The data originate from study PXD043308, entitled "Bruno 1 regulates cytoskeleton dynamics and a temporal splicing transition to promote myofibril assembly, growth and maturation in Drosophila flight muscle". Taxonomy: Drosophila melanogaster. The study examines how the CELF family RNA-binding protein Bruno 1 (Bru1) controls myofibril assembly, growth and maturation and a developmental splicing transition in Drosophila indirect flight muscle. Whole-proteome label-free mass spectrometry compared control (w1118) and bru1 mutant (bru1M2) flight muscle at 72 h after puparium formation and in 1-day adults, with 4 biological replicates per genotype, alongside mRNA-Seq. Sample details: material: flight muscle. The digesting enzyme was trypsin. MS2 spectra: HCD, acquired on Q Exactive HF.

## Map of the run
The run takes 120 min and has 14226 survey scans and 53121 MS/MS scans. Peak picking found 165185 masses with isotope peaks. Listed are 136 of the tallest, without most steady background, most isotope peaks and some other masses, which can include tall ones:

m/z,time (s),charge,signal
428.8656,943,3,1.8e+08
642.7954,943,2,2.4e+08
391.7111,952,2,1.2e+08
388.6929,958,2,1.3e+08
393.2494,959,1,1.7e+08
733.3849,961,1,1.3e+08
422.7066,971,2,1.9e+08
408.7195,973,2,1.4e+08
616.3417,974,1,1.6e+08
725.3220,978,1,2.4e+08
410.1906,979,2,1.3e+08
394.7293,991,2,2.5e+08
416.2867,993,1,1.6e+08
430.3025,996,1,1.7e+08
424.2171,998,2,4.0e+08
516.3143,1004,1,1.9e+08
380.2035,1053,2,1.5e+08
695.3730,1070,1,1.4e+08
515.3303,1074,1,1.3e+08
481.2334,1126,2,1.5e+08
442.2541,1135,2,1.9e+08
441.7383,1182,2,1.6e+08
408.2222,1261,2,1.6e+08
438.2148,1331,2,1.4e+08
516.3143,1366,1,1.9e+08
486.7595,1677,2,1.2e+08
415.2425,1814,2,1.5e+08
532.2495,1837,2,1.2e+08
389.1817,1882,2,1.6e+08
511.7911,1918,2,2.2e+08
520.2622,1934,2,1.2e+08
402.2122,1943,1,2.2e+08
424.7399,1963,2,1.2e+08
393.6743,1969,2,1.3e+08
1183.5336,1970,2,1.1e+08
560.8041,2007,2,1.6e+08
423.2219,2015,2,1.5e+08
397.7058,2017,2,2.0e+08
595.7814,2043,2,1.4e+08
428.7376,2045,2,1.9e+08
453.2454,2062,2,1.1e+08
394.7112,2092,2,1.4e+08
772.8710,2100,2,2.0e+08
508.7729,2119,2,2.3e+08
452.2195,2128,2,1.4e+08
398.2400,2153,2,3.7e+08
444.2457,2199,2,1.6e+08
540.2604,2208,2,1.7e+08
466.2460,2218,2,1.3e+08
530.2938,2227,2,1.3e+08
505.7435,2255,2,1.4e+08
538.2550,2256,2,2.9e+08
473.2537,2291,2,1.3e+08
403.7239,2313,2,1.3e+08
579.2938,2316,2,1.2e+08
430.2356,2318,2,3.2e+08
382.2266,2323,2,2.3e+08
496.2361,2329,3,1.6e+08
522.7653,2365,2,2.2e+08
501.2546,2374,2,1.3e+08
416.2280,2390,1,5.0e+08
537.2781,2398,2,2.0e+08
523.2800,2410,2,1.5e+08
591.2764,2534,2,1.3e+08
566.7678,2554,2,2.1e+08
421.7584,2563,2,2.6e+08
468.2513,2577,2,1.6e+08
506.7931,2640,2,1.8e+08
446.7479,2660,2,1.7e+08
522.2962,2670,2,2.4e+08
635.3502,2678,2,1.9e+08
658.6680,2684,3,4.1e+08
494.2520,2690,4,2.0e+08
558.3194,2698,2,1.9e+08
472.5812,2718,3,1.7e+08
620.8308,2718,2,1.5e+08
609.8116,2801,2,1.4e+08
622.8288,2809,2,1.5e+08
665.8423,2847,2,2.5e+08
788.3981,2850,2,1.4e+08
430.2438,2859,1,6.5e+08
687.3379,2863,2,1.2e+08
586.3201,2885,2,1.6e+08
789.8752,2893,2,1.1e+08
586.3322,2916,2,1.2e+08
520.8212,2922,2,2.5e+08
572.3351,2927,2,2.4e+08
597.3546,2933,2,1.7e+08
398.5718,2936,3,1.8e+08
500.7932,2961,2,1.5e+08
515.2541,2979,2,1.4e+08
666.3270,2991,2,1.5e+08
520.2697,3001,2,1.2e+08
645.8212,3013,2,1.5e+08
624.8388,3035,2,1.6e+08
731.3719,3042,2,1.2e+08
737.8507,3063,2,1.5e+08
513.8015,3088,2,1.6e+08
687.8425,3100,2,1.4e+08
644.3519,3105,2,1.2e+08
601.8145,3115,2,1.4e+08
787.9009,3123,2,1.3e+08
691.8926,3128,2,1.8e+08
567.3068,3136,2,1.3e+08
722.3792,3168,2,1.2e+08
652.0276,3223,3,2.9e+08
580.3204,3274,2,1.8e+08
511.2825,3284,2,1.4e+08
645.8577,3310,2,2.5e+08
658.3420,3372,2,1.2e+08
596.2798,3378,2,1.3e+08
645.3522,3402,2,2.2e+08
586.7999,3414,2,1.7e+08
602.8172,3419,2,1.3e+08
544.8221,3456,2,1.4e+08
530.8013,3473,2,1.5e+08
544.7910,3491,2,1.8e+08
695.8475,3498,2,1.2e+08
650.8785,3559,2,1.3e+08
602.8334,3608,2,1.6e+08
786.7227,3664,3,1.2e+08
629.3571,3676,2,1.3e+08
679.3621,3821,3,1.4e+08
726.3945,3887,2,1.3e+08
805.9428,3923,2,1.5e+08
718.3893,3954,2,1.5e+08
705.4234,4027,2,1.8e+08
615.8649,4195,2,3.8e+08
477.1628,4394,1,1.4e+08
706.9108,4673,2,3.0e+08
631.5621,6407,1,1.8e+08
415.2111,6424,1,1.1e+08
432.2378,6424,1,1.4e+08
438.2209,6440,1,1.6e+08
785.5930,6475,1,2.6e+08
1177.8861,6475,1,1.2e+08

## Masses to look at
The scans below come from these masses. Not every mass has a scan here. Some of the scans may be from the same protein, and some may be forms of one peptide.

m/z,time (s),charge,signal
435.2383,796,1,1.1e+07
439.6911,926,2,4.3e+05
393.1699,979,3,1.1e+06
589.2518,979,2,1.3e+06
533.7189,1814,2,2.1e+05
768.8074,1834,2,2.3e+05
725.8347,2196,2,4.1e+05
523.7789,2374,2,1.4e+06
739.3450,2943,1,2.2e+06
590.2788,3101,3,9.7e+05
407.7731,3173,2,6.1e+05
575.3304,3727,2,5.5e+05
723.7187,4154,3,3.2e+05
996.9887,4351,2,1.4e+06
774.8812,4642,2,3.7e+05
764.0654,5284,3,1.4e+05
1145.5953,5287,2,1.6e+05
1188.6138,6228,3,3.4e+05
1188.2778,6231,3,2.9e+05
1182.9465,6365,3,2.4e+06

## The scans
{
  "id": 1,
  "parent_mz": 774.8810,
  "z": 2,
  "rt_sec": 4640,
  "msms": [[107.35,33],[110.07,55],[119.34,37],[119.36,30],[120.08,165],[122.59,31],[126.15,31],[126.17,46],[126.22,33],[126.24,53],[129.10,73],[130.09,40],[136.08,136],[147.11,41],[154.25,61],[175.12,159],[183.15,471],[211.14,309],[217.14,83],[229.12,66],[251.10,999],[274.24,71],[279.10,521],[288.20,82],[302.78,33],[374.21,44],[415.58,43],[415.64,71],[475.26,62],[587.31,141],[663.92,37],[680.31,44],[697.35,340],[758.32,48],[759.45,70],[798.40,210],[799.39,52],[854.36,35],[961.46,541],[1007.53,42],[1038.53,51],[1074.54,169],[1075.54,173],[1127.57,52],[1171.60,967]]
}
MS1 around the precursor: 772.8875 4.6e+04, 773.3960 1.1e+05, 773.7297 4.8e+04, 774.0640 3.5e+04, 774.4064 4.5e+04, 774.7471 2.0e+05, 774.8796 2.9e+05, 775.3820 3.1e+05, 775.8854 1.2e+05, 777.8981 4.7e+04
Hits: {"DYVPLYTPFFMR": "almost certain"}
From: serine--tRNA ligase (SerRS, Q9VQL1)
Marked peaks: imm. F at 120.08, imm. Y at 136.08, y(1) at 175.12, int. PL-28 at 183.15, int. PL at 211.14, a(2) at 251.10, b(2) at 279.10, int. PLY at 374.21, y(5) at 697.35, y(6) at 798.40, y(7) at 961.46, y(8) at 1074.54, y(8) isotope at 1075.54, y(9) at 1171.60

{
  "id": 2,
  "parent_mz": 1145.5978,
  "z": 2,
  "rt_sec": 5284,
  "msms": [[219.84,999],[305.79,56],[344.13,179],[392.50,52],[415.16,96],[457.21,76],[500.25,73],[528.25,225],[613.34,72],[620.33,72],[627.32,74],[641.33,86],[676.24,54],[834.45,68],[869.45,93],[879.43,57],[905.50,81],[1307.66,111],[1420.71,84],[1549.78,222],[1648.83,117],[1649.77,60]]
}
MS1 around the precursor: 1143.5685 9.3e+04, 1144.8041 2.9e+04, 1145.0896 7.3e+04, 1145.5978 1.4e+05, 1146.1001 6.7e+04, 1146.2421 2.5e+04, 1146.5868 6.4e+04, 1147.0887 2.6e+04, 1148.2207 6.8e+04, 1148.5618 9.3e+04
Hits: {"LPMDALVEIEC[+57.0215]IALTGSVETK as its M+1 isotope": "highly likely"}
From: RutC family protein UK114 (UK114, Q9V3W0)
Marked peaks: int. PMD at 344.13, int. PMDA at 415.16, b(4) at 457.21, a(5) at 500.25, b(5) at 528.25, a(6) at 613.34, y(6) at 620.33, b(6) at 641.33, y(8) at 834.45, b(8) at 869.45, y(9) at 905.50, y(12) at 1307.66, y(13) at 1420.71, y(14) at 1549.78, y(15) at 1648.83

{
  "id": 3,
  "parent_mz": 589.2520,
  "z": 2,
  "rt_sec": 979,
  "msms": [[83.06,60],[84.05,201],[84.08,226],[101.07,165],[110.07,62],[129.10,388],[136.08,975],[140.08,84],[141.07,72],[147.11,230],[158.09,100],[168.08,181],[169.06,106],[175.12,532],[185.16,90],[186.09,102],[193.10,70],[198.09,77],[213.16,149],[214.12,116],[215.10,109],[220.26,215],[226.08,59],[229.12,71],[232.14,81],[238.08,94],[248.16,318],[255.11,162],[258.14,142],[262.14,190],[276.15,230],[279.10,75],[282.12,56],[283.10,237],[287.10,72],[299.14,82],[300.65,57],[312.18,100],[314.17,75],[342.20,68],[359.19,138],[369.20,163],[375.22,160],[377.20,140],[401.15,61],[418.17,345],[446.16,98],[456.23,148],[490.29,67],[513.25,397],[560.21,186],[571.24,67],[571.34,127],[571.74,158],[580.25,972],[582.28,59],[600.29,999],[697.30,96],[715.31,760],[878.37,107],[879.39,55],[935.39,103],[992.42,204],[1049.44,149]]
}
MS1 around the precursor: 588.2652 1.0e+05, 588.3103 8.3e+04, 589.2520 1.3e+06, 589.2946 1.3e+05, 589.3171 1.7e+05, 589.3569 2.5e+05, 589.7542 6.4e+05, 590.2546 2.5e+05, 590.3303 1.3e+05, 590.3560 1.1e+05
Hits: {"QGGGYDSGSGHR": "almost certain"}
From: RNA-binding protein cabeza (caz, Q27294)
Marked peaks: imm. Q-17 at 84.05, a(1) at 101.07, imm. H at 110.07, imm. Y at 136.08, a(2) at 158.09, b(2)-18 at 168.08, b(2)-17 at 169.06, y(1) at 175.12, b(2) at 186.09, b(3)-17 at 226.08, int. YD at 279.10, b(4)-18 at 282.12, b(4)-17 at 283.10, y(6)(2+) at 300.65, y(2) at 312.18, y(3) at 369.20, b(5)-17 at 446.16, y(4) at 456.23, y(5) at 513.25, b(6)-18 at 560.21, p-18(2+) at 580.25, y(6)-18 at 582.28, y(6) at 600.29, y(7)-18 at 697.30, y(7) at 715.31, y(8) at 878.37, y(9) at 935.39, y(10) at 992.42, y(11) at 1049.44

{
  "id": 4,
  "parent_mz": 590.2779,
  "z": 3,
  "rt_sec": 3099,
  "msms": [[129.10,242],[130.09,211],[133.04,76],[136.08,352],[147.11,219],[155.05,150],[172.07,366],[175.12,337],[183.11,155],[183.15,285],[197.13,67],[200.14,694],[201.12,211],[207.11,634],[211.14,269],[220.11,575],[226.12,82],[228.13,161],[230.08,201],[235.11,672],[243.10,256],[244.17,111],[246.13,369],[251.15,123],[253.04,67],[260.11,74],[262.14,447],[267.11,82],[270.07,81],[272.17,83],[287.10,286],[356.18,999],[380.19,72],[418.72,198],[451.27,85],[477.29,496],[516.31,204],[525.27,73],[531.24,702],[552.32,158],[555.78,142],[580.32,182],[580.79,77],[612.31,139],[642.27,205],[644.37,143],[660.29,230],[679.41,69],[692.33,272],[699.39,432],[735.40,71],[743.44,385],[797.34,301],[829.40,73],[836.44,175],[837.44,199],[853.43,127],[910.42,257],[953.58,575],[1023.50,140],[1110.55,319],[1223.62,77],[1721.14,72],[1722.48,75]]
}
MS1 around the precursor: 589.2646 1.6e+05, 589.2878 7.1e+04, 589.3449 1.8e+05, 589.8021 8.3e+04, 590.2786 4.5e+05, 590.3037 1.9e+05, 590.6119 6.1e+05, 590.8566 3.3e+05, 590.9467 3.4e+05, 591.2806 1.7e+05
Hits: {"NGDVC[+57.0215]ISILHEPGDDK": "almost certain"}
From: E2 ubiquitin-conjugating enzyme (BcDNA:RE63412, Q8SYG3)
Marked peaks: y(1)-18 at 129.10, y(1)-17 at 130.09, imm. C(cam) at 133.04, y(1) at 147.11, b(2)-17 at 155.05, b(2) at 172.07, y(2) at 262.14, b(3)-17 at 270.07, b(3) at 287.10, int. LHE at 380.19, int. SILH at 451.27, y(5) at 531.24, y(10)(2+) at 555.78, y(11)(2+) at 612.31, y(6)-18 at 642.27, y(6) at 660.29, y(12)(2+) at 692.33, y(7) at 797.34, y(8) at 910.42, y(9) at 1023.50, y(10) at 1110.55, y(11) at 1223.62
Probable co-eluting peptide: NLPLVQAAVQK, charge 2, m/z 590.86; its peaks: b(2) at 228.13, y(5) at 516.31, y(6) at 644.37, y(7) at 743.44, y(9) at 953.58

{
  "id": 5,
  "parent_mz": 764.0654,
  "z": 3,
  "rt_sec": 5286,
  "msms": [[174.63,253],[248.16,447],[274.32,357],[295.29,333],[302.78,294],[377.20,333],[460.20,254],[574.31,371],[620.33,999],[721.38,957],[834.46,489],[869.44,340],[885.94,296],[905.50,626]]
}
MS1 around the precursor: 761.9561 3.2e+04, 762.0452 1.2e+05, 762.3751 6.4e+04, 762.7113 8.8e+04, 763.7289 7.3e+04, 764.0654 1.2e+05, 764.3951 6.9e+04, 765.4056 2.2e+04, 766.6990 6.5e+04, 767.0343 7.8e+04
Hits: {"LPMDALVEIEC[+57.0215]IALTGSVETK as its M+1 isotope": "highly likely"}
From: RutC family protein UK114 (UK114, Q9V3W0)
Marked peaks: y(2) at 248.16, y(3) at 377.20, y(6) at 620.33, y(7) at 721.38, y(8) at 834.46, b(8) at 869.44, y(9) at 905.50

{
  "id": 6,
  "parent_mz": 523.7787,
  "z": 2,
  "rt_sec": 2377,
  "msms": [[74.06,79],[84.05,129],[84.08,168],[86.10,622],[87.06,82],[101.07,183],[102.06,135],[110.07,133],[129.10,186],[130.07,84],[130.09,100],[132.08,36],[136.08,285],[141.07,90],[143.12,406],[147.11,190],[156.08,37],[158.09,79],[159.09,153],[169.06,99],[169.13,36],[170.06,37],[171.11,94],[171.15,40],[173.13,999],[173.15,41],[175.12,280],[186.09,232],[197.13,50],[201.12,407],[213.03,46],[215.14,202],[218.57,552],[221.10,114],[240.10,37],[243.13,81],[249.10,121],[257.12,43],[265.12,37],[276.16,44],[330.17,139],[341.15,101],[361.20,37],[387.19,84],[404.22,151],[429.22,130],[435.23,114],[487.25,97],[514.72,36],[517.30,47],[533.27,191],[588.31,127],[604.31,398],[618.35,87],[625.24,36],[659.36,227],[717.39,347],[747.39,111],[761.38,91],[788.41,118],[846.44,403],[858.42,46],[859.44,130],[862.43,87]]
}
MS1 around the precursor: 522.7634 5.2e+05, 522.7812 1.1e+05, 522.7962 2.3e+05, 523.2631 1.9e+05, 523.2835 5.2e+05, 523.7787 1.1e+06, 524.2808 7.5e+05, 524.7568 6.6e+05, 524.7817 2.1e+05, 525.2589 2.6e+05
Hits: {"SLELAEQTR": "almost certain"}
From: serine--tRNA ligase (SerRS, Q9VQL1)
Marked peaks: imm. T at 74.06, imm. E-18 at 84.05, imm. L/I at 86.10, imm. Q at 101.07, imm. E at 102.06, y(1)-17 at 158.09, a(2) at 173.13, y(1) at 175.12, b(2) at 201.12, int. LE-28 at 215.14, int. LE at 243.13, y(2) at 276.16, b(3) at 330.17, y(3)-17 at 387.19, y(3) at 404.22, y(4) at 533.27, y(5) at 604.31, y(6) at 717.39, y(7) at 846.44

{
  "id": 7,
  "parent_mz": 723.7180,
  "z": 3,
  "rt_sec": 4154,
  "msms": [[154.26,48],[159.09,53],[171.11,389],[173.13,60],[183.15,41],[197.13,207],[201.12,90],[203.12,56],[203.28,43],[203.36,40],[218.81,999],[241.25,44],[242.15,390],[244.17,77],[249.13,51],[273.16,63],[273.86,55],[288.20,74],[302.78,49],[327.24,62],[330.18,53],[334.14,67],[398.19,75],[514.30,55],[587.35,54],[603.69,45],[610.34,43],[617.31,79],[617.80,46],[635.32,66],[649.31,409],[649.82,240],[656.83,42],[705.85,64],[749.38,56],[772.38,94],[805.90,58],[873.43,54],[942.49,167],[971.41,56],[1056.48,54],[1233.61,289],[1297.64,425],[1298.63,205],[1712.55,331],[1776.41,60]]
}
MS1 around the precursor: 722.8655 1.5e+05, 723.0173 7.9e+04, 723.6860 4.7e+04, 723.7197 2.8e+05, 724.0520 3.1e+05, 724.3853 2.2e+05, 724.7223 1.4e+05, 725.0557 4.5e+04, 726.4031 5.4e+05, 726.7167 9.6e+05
Hits: {"LGALGFLSLPEEGIHGNM[+15.9949]GLK": "highly likely"}
From: carboxylesterase (clt, Q9W2F4)
Marked peaks: b(2) at 171.11, b(3) at 242.15, y(5)-64 at 514.30, y(12)-64(2+) at 617.31, y(6) at 635.32, y(12)(2+) at 649.31, y(13)(2+) at 705.85, y(14)(2+) at 749.38, y(7) at 772.38, y(9) at 942.49, y(12) at 1297.64

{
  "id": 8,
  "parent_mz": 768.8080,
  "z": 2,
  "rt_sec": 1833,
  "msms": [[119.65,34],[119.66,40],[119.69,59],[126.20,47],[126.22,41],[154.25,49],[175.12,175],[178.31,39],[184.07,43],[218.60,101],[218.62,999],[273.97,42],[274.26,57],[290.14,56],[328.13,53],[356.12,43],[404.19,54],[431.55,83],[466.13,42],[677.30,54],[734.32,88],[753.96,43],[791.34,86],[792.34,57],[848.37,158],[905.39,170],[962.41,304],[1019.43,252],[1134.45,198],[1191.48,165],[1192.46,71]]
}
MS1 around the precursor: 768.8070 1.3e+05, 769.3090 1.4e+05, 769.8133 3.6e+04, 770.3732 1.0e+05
Hits: {"GSGGSGN[+0.9840]GGGGGGSWNDR": "highly likely"}
From: RNA-binding protein cabeza (caz, Q27294)
Marked peaks: y(1) at 175.12, b(3)-18 at 184.07, y(2) at 290.14, b(5)-18 at 328.13, y(3) at 404.19, y(5) at 677.30, y(6) at 734.32, y(7) at 791.34, y(8) at 848.37, y(9) at 905.39, y(10) at 962.41, y(11) at 1019.43, y(12) at 1134.45, y(13) at 1191.48

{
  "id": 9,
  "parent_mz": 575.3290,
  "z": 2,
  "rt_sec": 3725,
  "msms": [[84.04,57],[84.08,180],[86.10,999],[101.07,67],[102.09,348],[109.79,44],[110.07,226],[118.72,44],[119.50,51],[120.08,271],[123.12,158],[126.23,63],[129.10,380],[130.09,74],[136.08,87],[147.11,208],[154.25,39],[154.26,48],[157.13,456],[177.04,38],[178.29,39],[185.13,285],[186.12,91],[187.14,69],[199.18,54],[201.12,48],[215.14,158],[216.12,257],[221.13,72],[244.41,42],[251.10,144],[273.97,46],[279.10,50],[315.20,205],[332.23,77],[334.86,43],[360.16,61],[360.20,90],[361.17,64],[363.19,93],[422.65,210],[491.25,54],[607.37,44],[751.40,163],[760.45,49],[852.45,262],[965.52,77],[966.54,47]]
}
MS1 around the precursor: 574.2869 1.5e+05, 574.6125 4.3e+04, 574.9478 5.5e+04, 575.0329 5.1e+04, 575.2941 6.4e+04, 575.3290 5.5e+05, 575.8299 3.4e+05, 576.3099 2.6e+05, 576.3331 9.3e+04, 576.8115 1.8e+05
Hits: {"ALLTFLQSEK": "almost certain"}
From: carboxylesterase (clt, Q9W2F4)
Marked peaks: imm. E-18 at 84.04, imm. K-17 at 84.08, imm. L/I at 86.10, imm. Q at 101.07, imm. F at 120.08, y(1)-18 at 129.10, y(1)-17 at 130.09, y(1) at 147.11, a(2) at 157.13, b(2) at 185.13, int. LT-28 at 187.14, int. LT at 215.14, y(3) at 363.19, y(4) at 491.25, y(6) at 751.40, y(7) at 852.45, y(8) at 965.52

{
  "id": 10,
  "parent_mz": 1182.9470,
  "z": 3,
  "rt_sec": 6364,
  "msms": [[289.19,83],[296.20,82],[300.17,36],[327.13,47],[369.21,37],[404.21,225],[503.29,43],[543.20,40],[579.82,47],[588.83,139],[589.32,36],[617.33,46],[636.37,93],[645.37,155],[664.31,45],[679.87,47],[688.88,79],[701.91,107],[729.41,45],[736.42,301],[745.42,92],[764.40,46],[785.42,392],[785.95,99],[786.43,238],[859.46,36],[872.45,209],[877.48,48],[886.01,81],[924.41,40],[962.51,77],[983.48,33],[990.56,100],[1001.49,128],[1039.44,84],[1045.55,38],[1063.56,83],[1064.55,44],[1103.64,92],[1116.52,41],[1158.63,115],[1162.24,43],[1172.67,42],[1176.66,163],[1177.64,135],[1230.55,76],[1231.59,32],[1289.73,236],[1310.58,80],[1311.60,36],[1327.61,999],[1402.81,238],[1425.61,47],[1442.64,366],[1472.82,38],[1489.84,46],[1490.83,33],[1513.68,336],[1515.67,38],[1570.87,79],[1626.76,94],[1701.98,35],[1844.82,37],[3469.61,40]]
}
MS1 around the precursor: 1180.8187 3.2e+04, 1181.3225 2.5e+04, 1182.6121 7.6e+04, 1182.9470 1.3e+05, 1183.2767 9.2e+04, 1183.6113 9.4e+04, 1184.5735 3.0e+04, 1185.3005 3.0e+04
Hits: {"WLPVHTVETILISVISMLADPNDESPANVDAAK as its M+1 isotope": "almost certain"}
From: E2 ubiquitin-conjugating enzyme (BcDNA:RE63412, Q8SYG3)
Marked peaks: y(3) at 289.19, b(2) at 300.17, int. DPN at 327.13, y(4) at 404.21, y(5) at 503.29, int. PNDES at 543.20, b(10)-18(2+) at 579.82, b(10)(2+) at 588.83, y(6) at 617.33, b(11)-18(2+) at 636.37, b(11)(2+) at 645.37, y(13)(2+) at 664.31, b(12)(2+) at 701.91, b(13)-18(2+) at 736.42, b(13)(2+) at 745.42, y(8) at 785.42, b(14)-18(2+) at 785.95, y(9) at 872.45, b(16)-18(2+) at 886.01, b(8) at 962.51, y(10)-18 at 983.48, y(10) at 1001.49, b(9)-18 at 1045.55, b(9) at 1063.56, y(11) at 1116.52, b(21)(2+) at 1158.63, y(12) at 1230.55, b(11) at 1289.73, y(13)-17 at 1310.58, y(13) at 1327.61, b(12) at 1402.81, y(14)-17 at 1425.61, y(14) at 1442.64, b(13) at 1489.84, y(15) at 1513.68, y(16) at 1626.76, b(15) at 1701.98, y(18) at 1844.82

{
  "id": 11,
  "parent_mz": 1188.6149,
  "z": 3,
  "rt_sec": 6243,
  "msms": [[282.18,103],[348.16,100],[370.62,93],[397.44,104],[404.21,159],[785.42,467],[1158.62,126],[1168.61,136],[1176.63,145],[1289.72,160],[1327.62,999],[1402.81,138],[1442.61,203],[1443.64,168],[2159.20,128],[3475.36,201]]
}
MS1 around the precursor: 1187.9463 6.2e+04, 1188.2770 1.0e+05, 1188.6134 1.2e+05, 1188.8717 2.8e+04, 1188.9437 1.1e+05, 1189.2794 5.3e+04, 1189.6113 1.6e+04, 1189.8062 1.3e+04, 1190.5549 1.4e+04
Hits: {"WLPVHTVETILISVISM[+15.9949]LADPNDESPANVDAAK as its M+2 isotope": "about even"}
From: E2 ubiquitin-conjugating enzyme (BcDNA:RE63412, Q8SYG3), if the peptide is right
Marked peaks: int. ISM[+15.9949] at 348.16, y(4) at 404.21, y(8) at 785.42, b(10)-18 at 1158.62, b(10) at 1176.63, b(11) at 1289.72, y(13) at 1327.62, b(12) at 1402.81, y(14) at 1442.61

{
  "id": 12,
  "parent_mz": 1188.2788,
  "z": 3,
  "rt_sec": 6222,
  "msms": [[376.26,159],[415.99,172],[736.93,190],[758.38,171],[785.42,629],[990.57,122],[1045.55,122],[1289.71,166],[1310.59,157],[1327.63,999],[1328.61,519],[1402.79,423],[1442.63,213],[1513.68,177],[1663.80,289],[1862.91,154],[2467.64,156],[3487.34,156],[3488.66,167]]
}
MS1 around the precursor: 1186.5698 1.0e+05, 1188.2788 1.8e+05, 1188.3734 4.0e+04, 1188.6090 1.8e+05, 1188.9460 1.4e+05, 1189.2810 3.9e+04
Hits: {"WLPVHTVETILISVISM[+15.9949]LADPNDESPANVDAAK as its M+1 isotope": "about even"}
From: E2 ubiquitin-conjugating enzyme (BcDNA:RE63412, Q8SYG3), if the peptide is right
Marked peaks: y(8) at 785.42, b(9)-18 at 1045.55, b(11) at 1289.71, y(13)-17 at 1310.59, y(13) at 1327.63, b(12) at 1402.79, y(14) at 1442.63, y(15) at 1513.68

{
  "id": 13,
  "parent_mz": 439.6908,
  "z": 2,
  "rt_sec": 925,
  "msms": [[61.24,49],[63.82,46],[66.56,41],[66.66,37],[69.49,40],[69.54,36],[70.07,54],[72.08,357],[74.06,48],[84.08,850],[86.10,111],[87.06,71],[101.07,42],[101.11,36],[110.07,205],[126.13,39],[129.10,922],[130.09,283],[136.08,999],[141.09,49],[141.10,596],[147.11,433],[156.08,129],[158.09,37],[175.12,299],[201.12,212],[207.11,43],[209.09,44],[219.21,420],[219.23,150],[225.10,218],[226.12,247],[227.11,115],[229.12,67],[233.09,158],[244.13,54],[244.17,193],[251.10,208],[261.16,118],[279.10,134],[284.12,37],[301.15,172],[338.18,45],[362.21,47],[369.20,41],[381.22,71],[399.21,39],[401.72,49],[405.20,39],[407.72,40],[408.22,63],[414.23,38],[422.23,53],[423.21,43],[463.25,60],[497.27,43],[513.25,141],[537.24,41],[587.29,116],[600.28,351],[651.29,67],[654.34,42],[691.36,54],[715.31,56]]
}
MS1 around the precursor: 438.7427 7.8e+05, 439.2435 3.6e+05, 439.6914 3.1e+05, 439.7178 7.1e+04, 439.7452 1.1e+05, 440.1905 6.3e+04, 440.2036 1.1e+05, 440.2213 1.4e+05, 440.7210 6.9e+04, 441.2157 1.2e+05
Relative to scan 3, the neutral mass is about 299.12 Da lighter. The peaks in common include that scan's y(1), y(3), y(5), y(6) and y(7).
Hits: {"YDSGSGHR": "almost certain"}
From: RNA-binding protein cabeza (caz, Q27294)
Marked peaks: imm. H at 110.07, imm. Y at 136.08, y(1)-17 at 158.09, y(1) at 175.12, a(2) at 251.10, b(2) at 279.10, y(3) at 369.20, y(5) at 513.25, y(6) at 600.28, y(7) at 715.31

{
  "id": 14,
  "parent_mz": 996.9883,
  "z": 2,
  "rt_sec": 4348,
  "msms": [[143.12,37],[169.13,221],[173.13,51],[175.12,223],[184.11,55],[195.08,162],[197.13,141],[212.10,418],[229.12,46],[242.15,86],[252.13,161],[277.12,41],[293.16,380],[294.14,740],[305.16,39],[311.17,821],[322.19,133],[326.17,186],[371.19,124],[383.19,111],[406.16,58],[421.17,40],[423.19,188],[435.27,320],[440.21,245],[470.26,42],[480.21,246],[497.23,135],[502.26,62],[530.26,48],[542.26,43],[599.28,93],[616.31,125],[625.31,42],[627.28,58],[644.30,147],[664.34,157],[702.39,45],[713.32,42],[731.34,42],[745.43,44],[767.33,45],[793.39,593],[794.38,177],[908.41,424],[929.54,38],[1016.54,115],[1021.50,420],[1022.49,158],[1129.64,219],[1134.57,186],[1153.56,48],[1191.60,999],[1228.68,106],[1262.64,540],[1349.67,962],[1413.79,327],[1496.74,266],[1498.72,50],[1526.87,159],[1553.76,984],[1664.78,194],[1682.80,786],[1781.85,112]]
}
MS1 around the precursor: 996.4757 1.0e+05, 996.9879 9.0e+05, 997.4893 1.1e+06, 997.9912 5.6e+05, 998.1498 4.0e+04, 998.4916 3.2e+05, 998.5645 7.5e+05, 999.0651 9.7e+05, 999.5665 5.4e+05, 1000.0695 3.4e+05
Hits: {"NPVEGFSAGLIDENDIFR": "almost certain"}
From: E2 ubiquitin-conjugating enzyme (BcDNA:RE63412, Q8SYG3)
Marked peaks: int. PV-28 at 169.13, y(1) at 175.12, a(2) at 184.11, b(2)-17 at 195.08, int. PV at 197.13, b(2) at 212.10, int. VE at 229.12, int. AGL at 242.15, b(3)-18 at 293.16, b(3)-17 at 294.14, y(2)-17 at 305.16, b(3) at 311.17, y(2) at 322.19, int. PVE at 326.17, int. PVEG at 383.19, int. EGFS at 421.17, b(4)-17 at 423.19, y(3) at 435.27, b(4) at 440.21, b(5)-17 at 480.21, b(5) at 497.23, int. PVEGF at 530.26, a(6) at 616.31, b(6)-17 at 627.28, b(6) at 644.30, y(5) at 664.34, b(7)-18 at 713.32, b(7) at 731.34, y(6) at 793.39, y(7) at 908.41, y(8) at 1021.50, y(9) at 1134.57, y(10) at 1191.60, y(11) at 1262.64, y(12) at 1349.67, y(13) at 1496.74, y(14) at 1553.76, y(15)-18 at 1664.78, y(15) at 1682.80, y(16) at 1781.85

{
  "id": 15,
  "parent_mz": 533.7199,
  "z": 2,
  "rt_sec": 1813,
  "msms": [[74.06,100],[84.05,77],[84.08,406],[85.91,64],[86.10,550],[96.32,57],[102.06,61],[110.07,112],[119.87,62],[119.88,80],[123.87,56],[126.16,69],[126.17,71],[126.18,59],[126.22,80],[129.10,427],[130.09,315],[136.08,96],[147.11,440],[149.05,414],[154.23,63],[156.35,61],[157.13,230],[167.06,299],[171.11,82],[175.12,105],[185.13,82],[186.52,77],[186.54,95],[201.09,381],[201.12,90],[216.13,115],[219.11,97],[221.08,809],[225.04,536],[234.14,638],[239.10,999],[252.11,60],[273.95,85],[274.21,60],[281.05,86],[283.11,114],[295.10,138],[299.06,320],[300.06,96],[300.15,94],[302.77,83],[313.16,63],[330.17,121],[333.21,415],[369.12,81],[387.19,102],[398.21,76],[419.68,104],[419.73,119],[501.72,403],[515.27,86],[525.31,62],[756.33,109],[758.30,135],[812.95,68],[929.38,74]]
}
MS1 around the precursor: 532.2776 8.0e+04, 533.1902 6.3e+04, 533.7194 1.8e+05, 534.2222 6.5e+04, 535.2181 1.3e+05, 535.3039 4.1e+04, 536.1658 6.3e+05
Hits: unknown

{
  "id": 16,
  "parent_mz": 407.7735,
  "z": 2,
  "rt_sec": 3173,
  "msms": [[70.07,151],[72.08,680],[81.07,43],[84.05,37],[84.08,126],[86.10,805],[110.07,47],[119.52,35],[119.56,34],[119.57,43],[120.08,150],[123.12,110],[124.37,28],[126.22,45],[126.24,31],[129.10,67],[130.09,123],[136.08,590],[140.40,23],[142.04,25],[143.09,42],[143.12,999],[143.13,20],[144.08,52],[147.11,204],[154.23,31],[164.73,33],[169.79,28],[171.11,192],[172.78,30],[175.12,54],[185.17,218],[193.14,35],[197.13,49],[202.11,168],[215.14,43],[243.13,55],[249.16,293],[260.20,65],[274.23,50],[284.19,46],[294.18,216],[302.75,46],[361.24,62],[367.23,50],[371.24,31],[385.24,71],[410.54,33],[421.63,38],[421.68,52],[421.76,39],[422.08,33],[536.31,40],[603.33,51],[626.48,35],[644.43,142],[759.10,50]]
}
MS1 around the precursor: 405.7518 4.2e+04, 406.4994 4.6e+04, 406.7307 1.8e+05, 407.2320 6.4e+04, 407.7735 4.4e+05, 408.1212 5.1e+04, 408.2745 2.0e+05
Hits: {"AVGLLTLK": "about even"}
From: Osiris 4, isoform B (Osi4, A0A0B4KF52), if the peptide is right
Marked peaks: imm. V at 72.08, imm. K-17 at 84.08, imm. L/I at 86.10, y(1)-18 at 129.10, y(1)-17 at 130.09, a(2) at 143.12, y(1) at 147.11, b(2) at 171.11, int. LT-18 at 197.13, int. LT at 215.14, y(2) at 260.20, y(3) at 361.24, int. GLLT at 385.24, y(6) at 644.43

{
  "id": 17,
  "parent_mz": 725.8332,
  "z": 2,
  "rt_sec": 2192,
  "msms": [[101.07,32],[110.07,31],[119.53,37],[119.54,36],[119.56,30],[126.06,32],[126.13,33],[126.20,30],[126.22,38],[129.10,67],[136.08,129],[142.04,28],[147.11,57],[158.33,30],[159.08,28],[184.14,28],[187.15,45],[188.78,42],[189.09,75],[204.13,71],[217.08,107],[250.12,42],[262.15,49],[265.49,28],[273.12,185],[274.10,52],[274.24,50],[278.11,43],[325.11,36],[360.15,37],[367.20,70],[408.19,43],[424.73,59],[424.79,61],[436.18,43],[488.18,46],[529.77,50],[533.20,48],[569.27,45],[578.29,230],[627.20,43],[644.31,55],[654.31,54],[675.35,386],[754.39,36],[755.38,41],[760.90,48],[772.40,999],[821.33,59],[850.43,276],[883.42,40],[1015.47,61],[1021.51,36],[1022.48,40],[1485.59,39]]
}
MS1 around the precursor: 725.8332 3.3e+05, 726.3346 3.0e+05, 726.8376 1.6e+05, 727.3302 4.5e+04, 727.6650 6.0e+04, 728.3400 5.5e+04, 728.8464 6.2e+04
Hits: {"TGNYNEPPPNYGK": "almost certain"}
From: RNA-binding protein cabeza (caz, Q27294)
Marked peaks: y(1)-18 at 129.10, imm. Y at 136.08, y(1) at 147.11, b(2) at 159.08, y(2) at 204.13, int. NY-28 at 250.12, b(3) at 273.12, int. NY at 278.11, y(3) at 367.20, a(4) at 408.19, b(4) at 436.18, b(5)-17 at 533.20, int. PPPNY at 569.27, y(5) at 578.29, y(6) at 675.35, y(7)-17 at 755.38, y(7) at 772.40, y(9) at 1015.47

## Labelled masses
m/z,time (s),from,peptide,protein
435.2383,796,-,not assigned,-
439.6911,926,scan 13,YDSGSGHR,caz
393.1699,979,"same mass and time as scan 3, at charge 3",QGGGYDSGSGHR,caz
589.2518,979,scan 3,QGGGYDSGSGHR,caz
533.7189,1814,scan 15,not assigned,-
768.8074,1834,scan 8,GSGGSGN[+0.9840]GGGGGGSWNDR,caz
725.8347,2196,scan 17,TGNYNEPPPNYGK,caz
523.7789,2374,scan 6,SLELAEQTR,SerRS
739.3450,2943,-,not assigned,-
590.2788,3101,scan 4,NGDVC[+57.0215]ISILHEPGDDK,E2 ubiquitin-conjugating enzyme (Q8SYG3)
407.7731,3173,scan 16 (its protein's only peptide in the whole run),AVGLLTLK (only a guess),"Osi4, if the peptide is right (rests on one peptide)"
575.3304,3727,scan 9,ALLTFLQSEK,clt
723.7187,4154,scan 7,LGALGFLSLPEEGIHGNM[+15.9949]GLK,clt
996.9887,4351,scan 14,NPVEGFSAGLIDENDIFR,E2 ubiquitin-conjugating enzyme (Q8SYG3)
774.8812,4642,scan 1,DYVPLYTPFFMR,SerRS
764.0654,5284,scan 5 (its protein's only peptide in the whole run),LPMDALVEIEC[+57.0215]IALTGSVETK as its M+1 isotope,UK114 (rests on one peptide)
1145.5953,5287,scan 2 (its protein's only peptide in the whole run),LPMDALVEIEC[+57.0215]IALTGSVETK as its M+1 isotope,UK114 (rests on one peptide)
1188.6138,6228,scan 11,WLPVHTVETILISVISM[+15.9949]LADPNDESPANVDAAK as its M+2 isotope (uncertain),"E2 ubiquitin-conjugating enzyme (Q8SYG3), if the peptide is right"
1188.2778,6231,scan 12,WLPVHTVETILISVISM[+15.9949]LADPNDESPANVDAAK as its M+1 isotope (uncertain),"E2 ubiquitin-conjugating enzyme (Q8SYG3), if the peptide is right"
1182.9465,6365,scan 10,WLPVHTVETILISVISMLADPNDESPANVDAAK as its M+1 isotope,E2 ubiquitin-conjugating enzyme (Q8SYG3)

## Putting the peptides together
- Scans 1 and 6: 2 peptides of serine--tRNA ligase (SerRS, Q9VQL1). These scans cover residues 122-130 and 220-231 of its 501 residues.
- Scans 3, 8, 13 and 17: 4 peptides of RNA-binding protein cabeza (caz, Q27294). These scans cover residues 31-73 of its 399 residues.
- Scans 4, 10 and 14: 3 peptides of E2 ubiquitin-conjugating enzyme (BcDNA:RE63412, Q8SYG3). These scans cover residues 20-37, 86-101 and 111-143 of its 168 residues. Scans 11 and 12 may belong here too.
- Scans 7 and 9: 2 peptides of carboxylesterase (clt, Q9W2F4). These scans cover residues 156-176 and 266-275 of its 562 residues.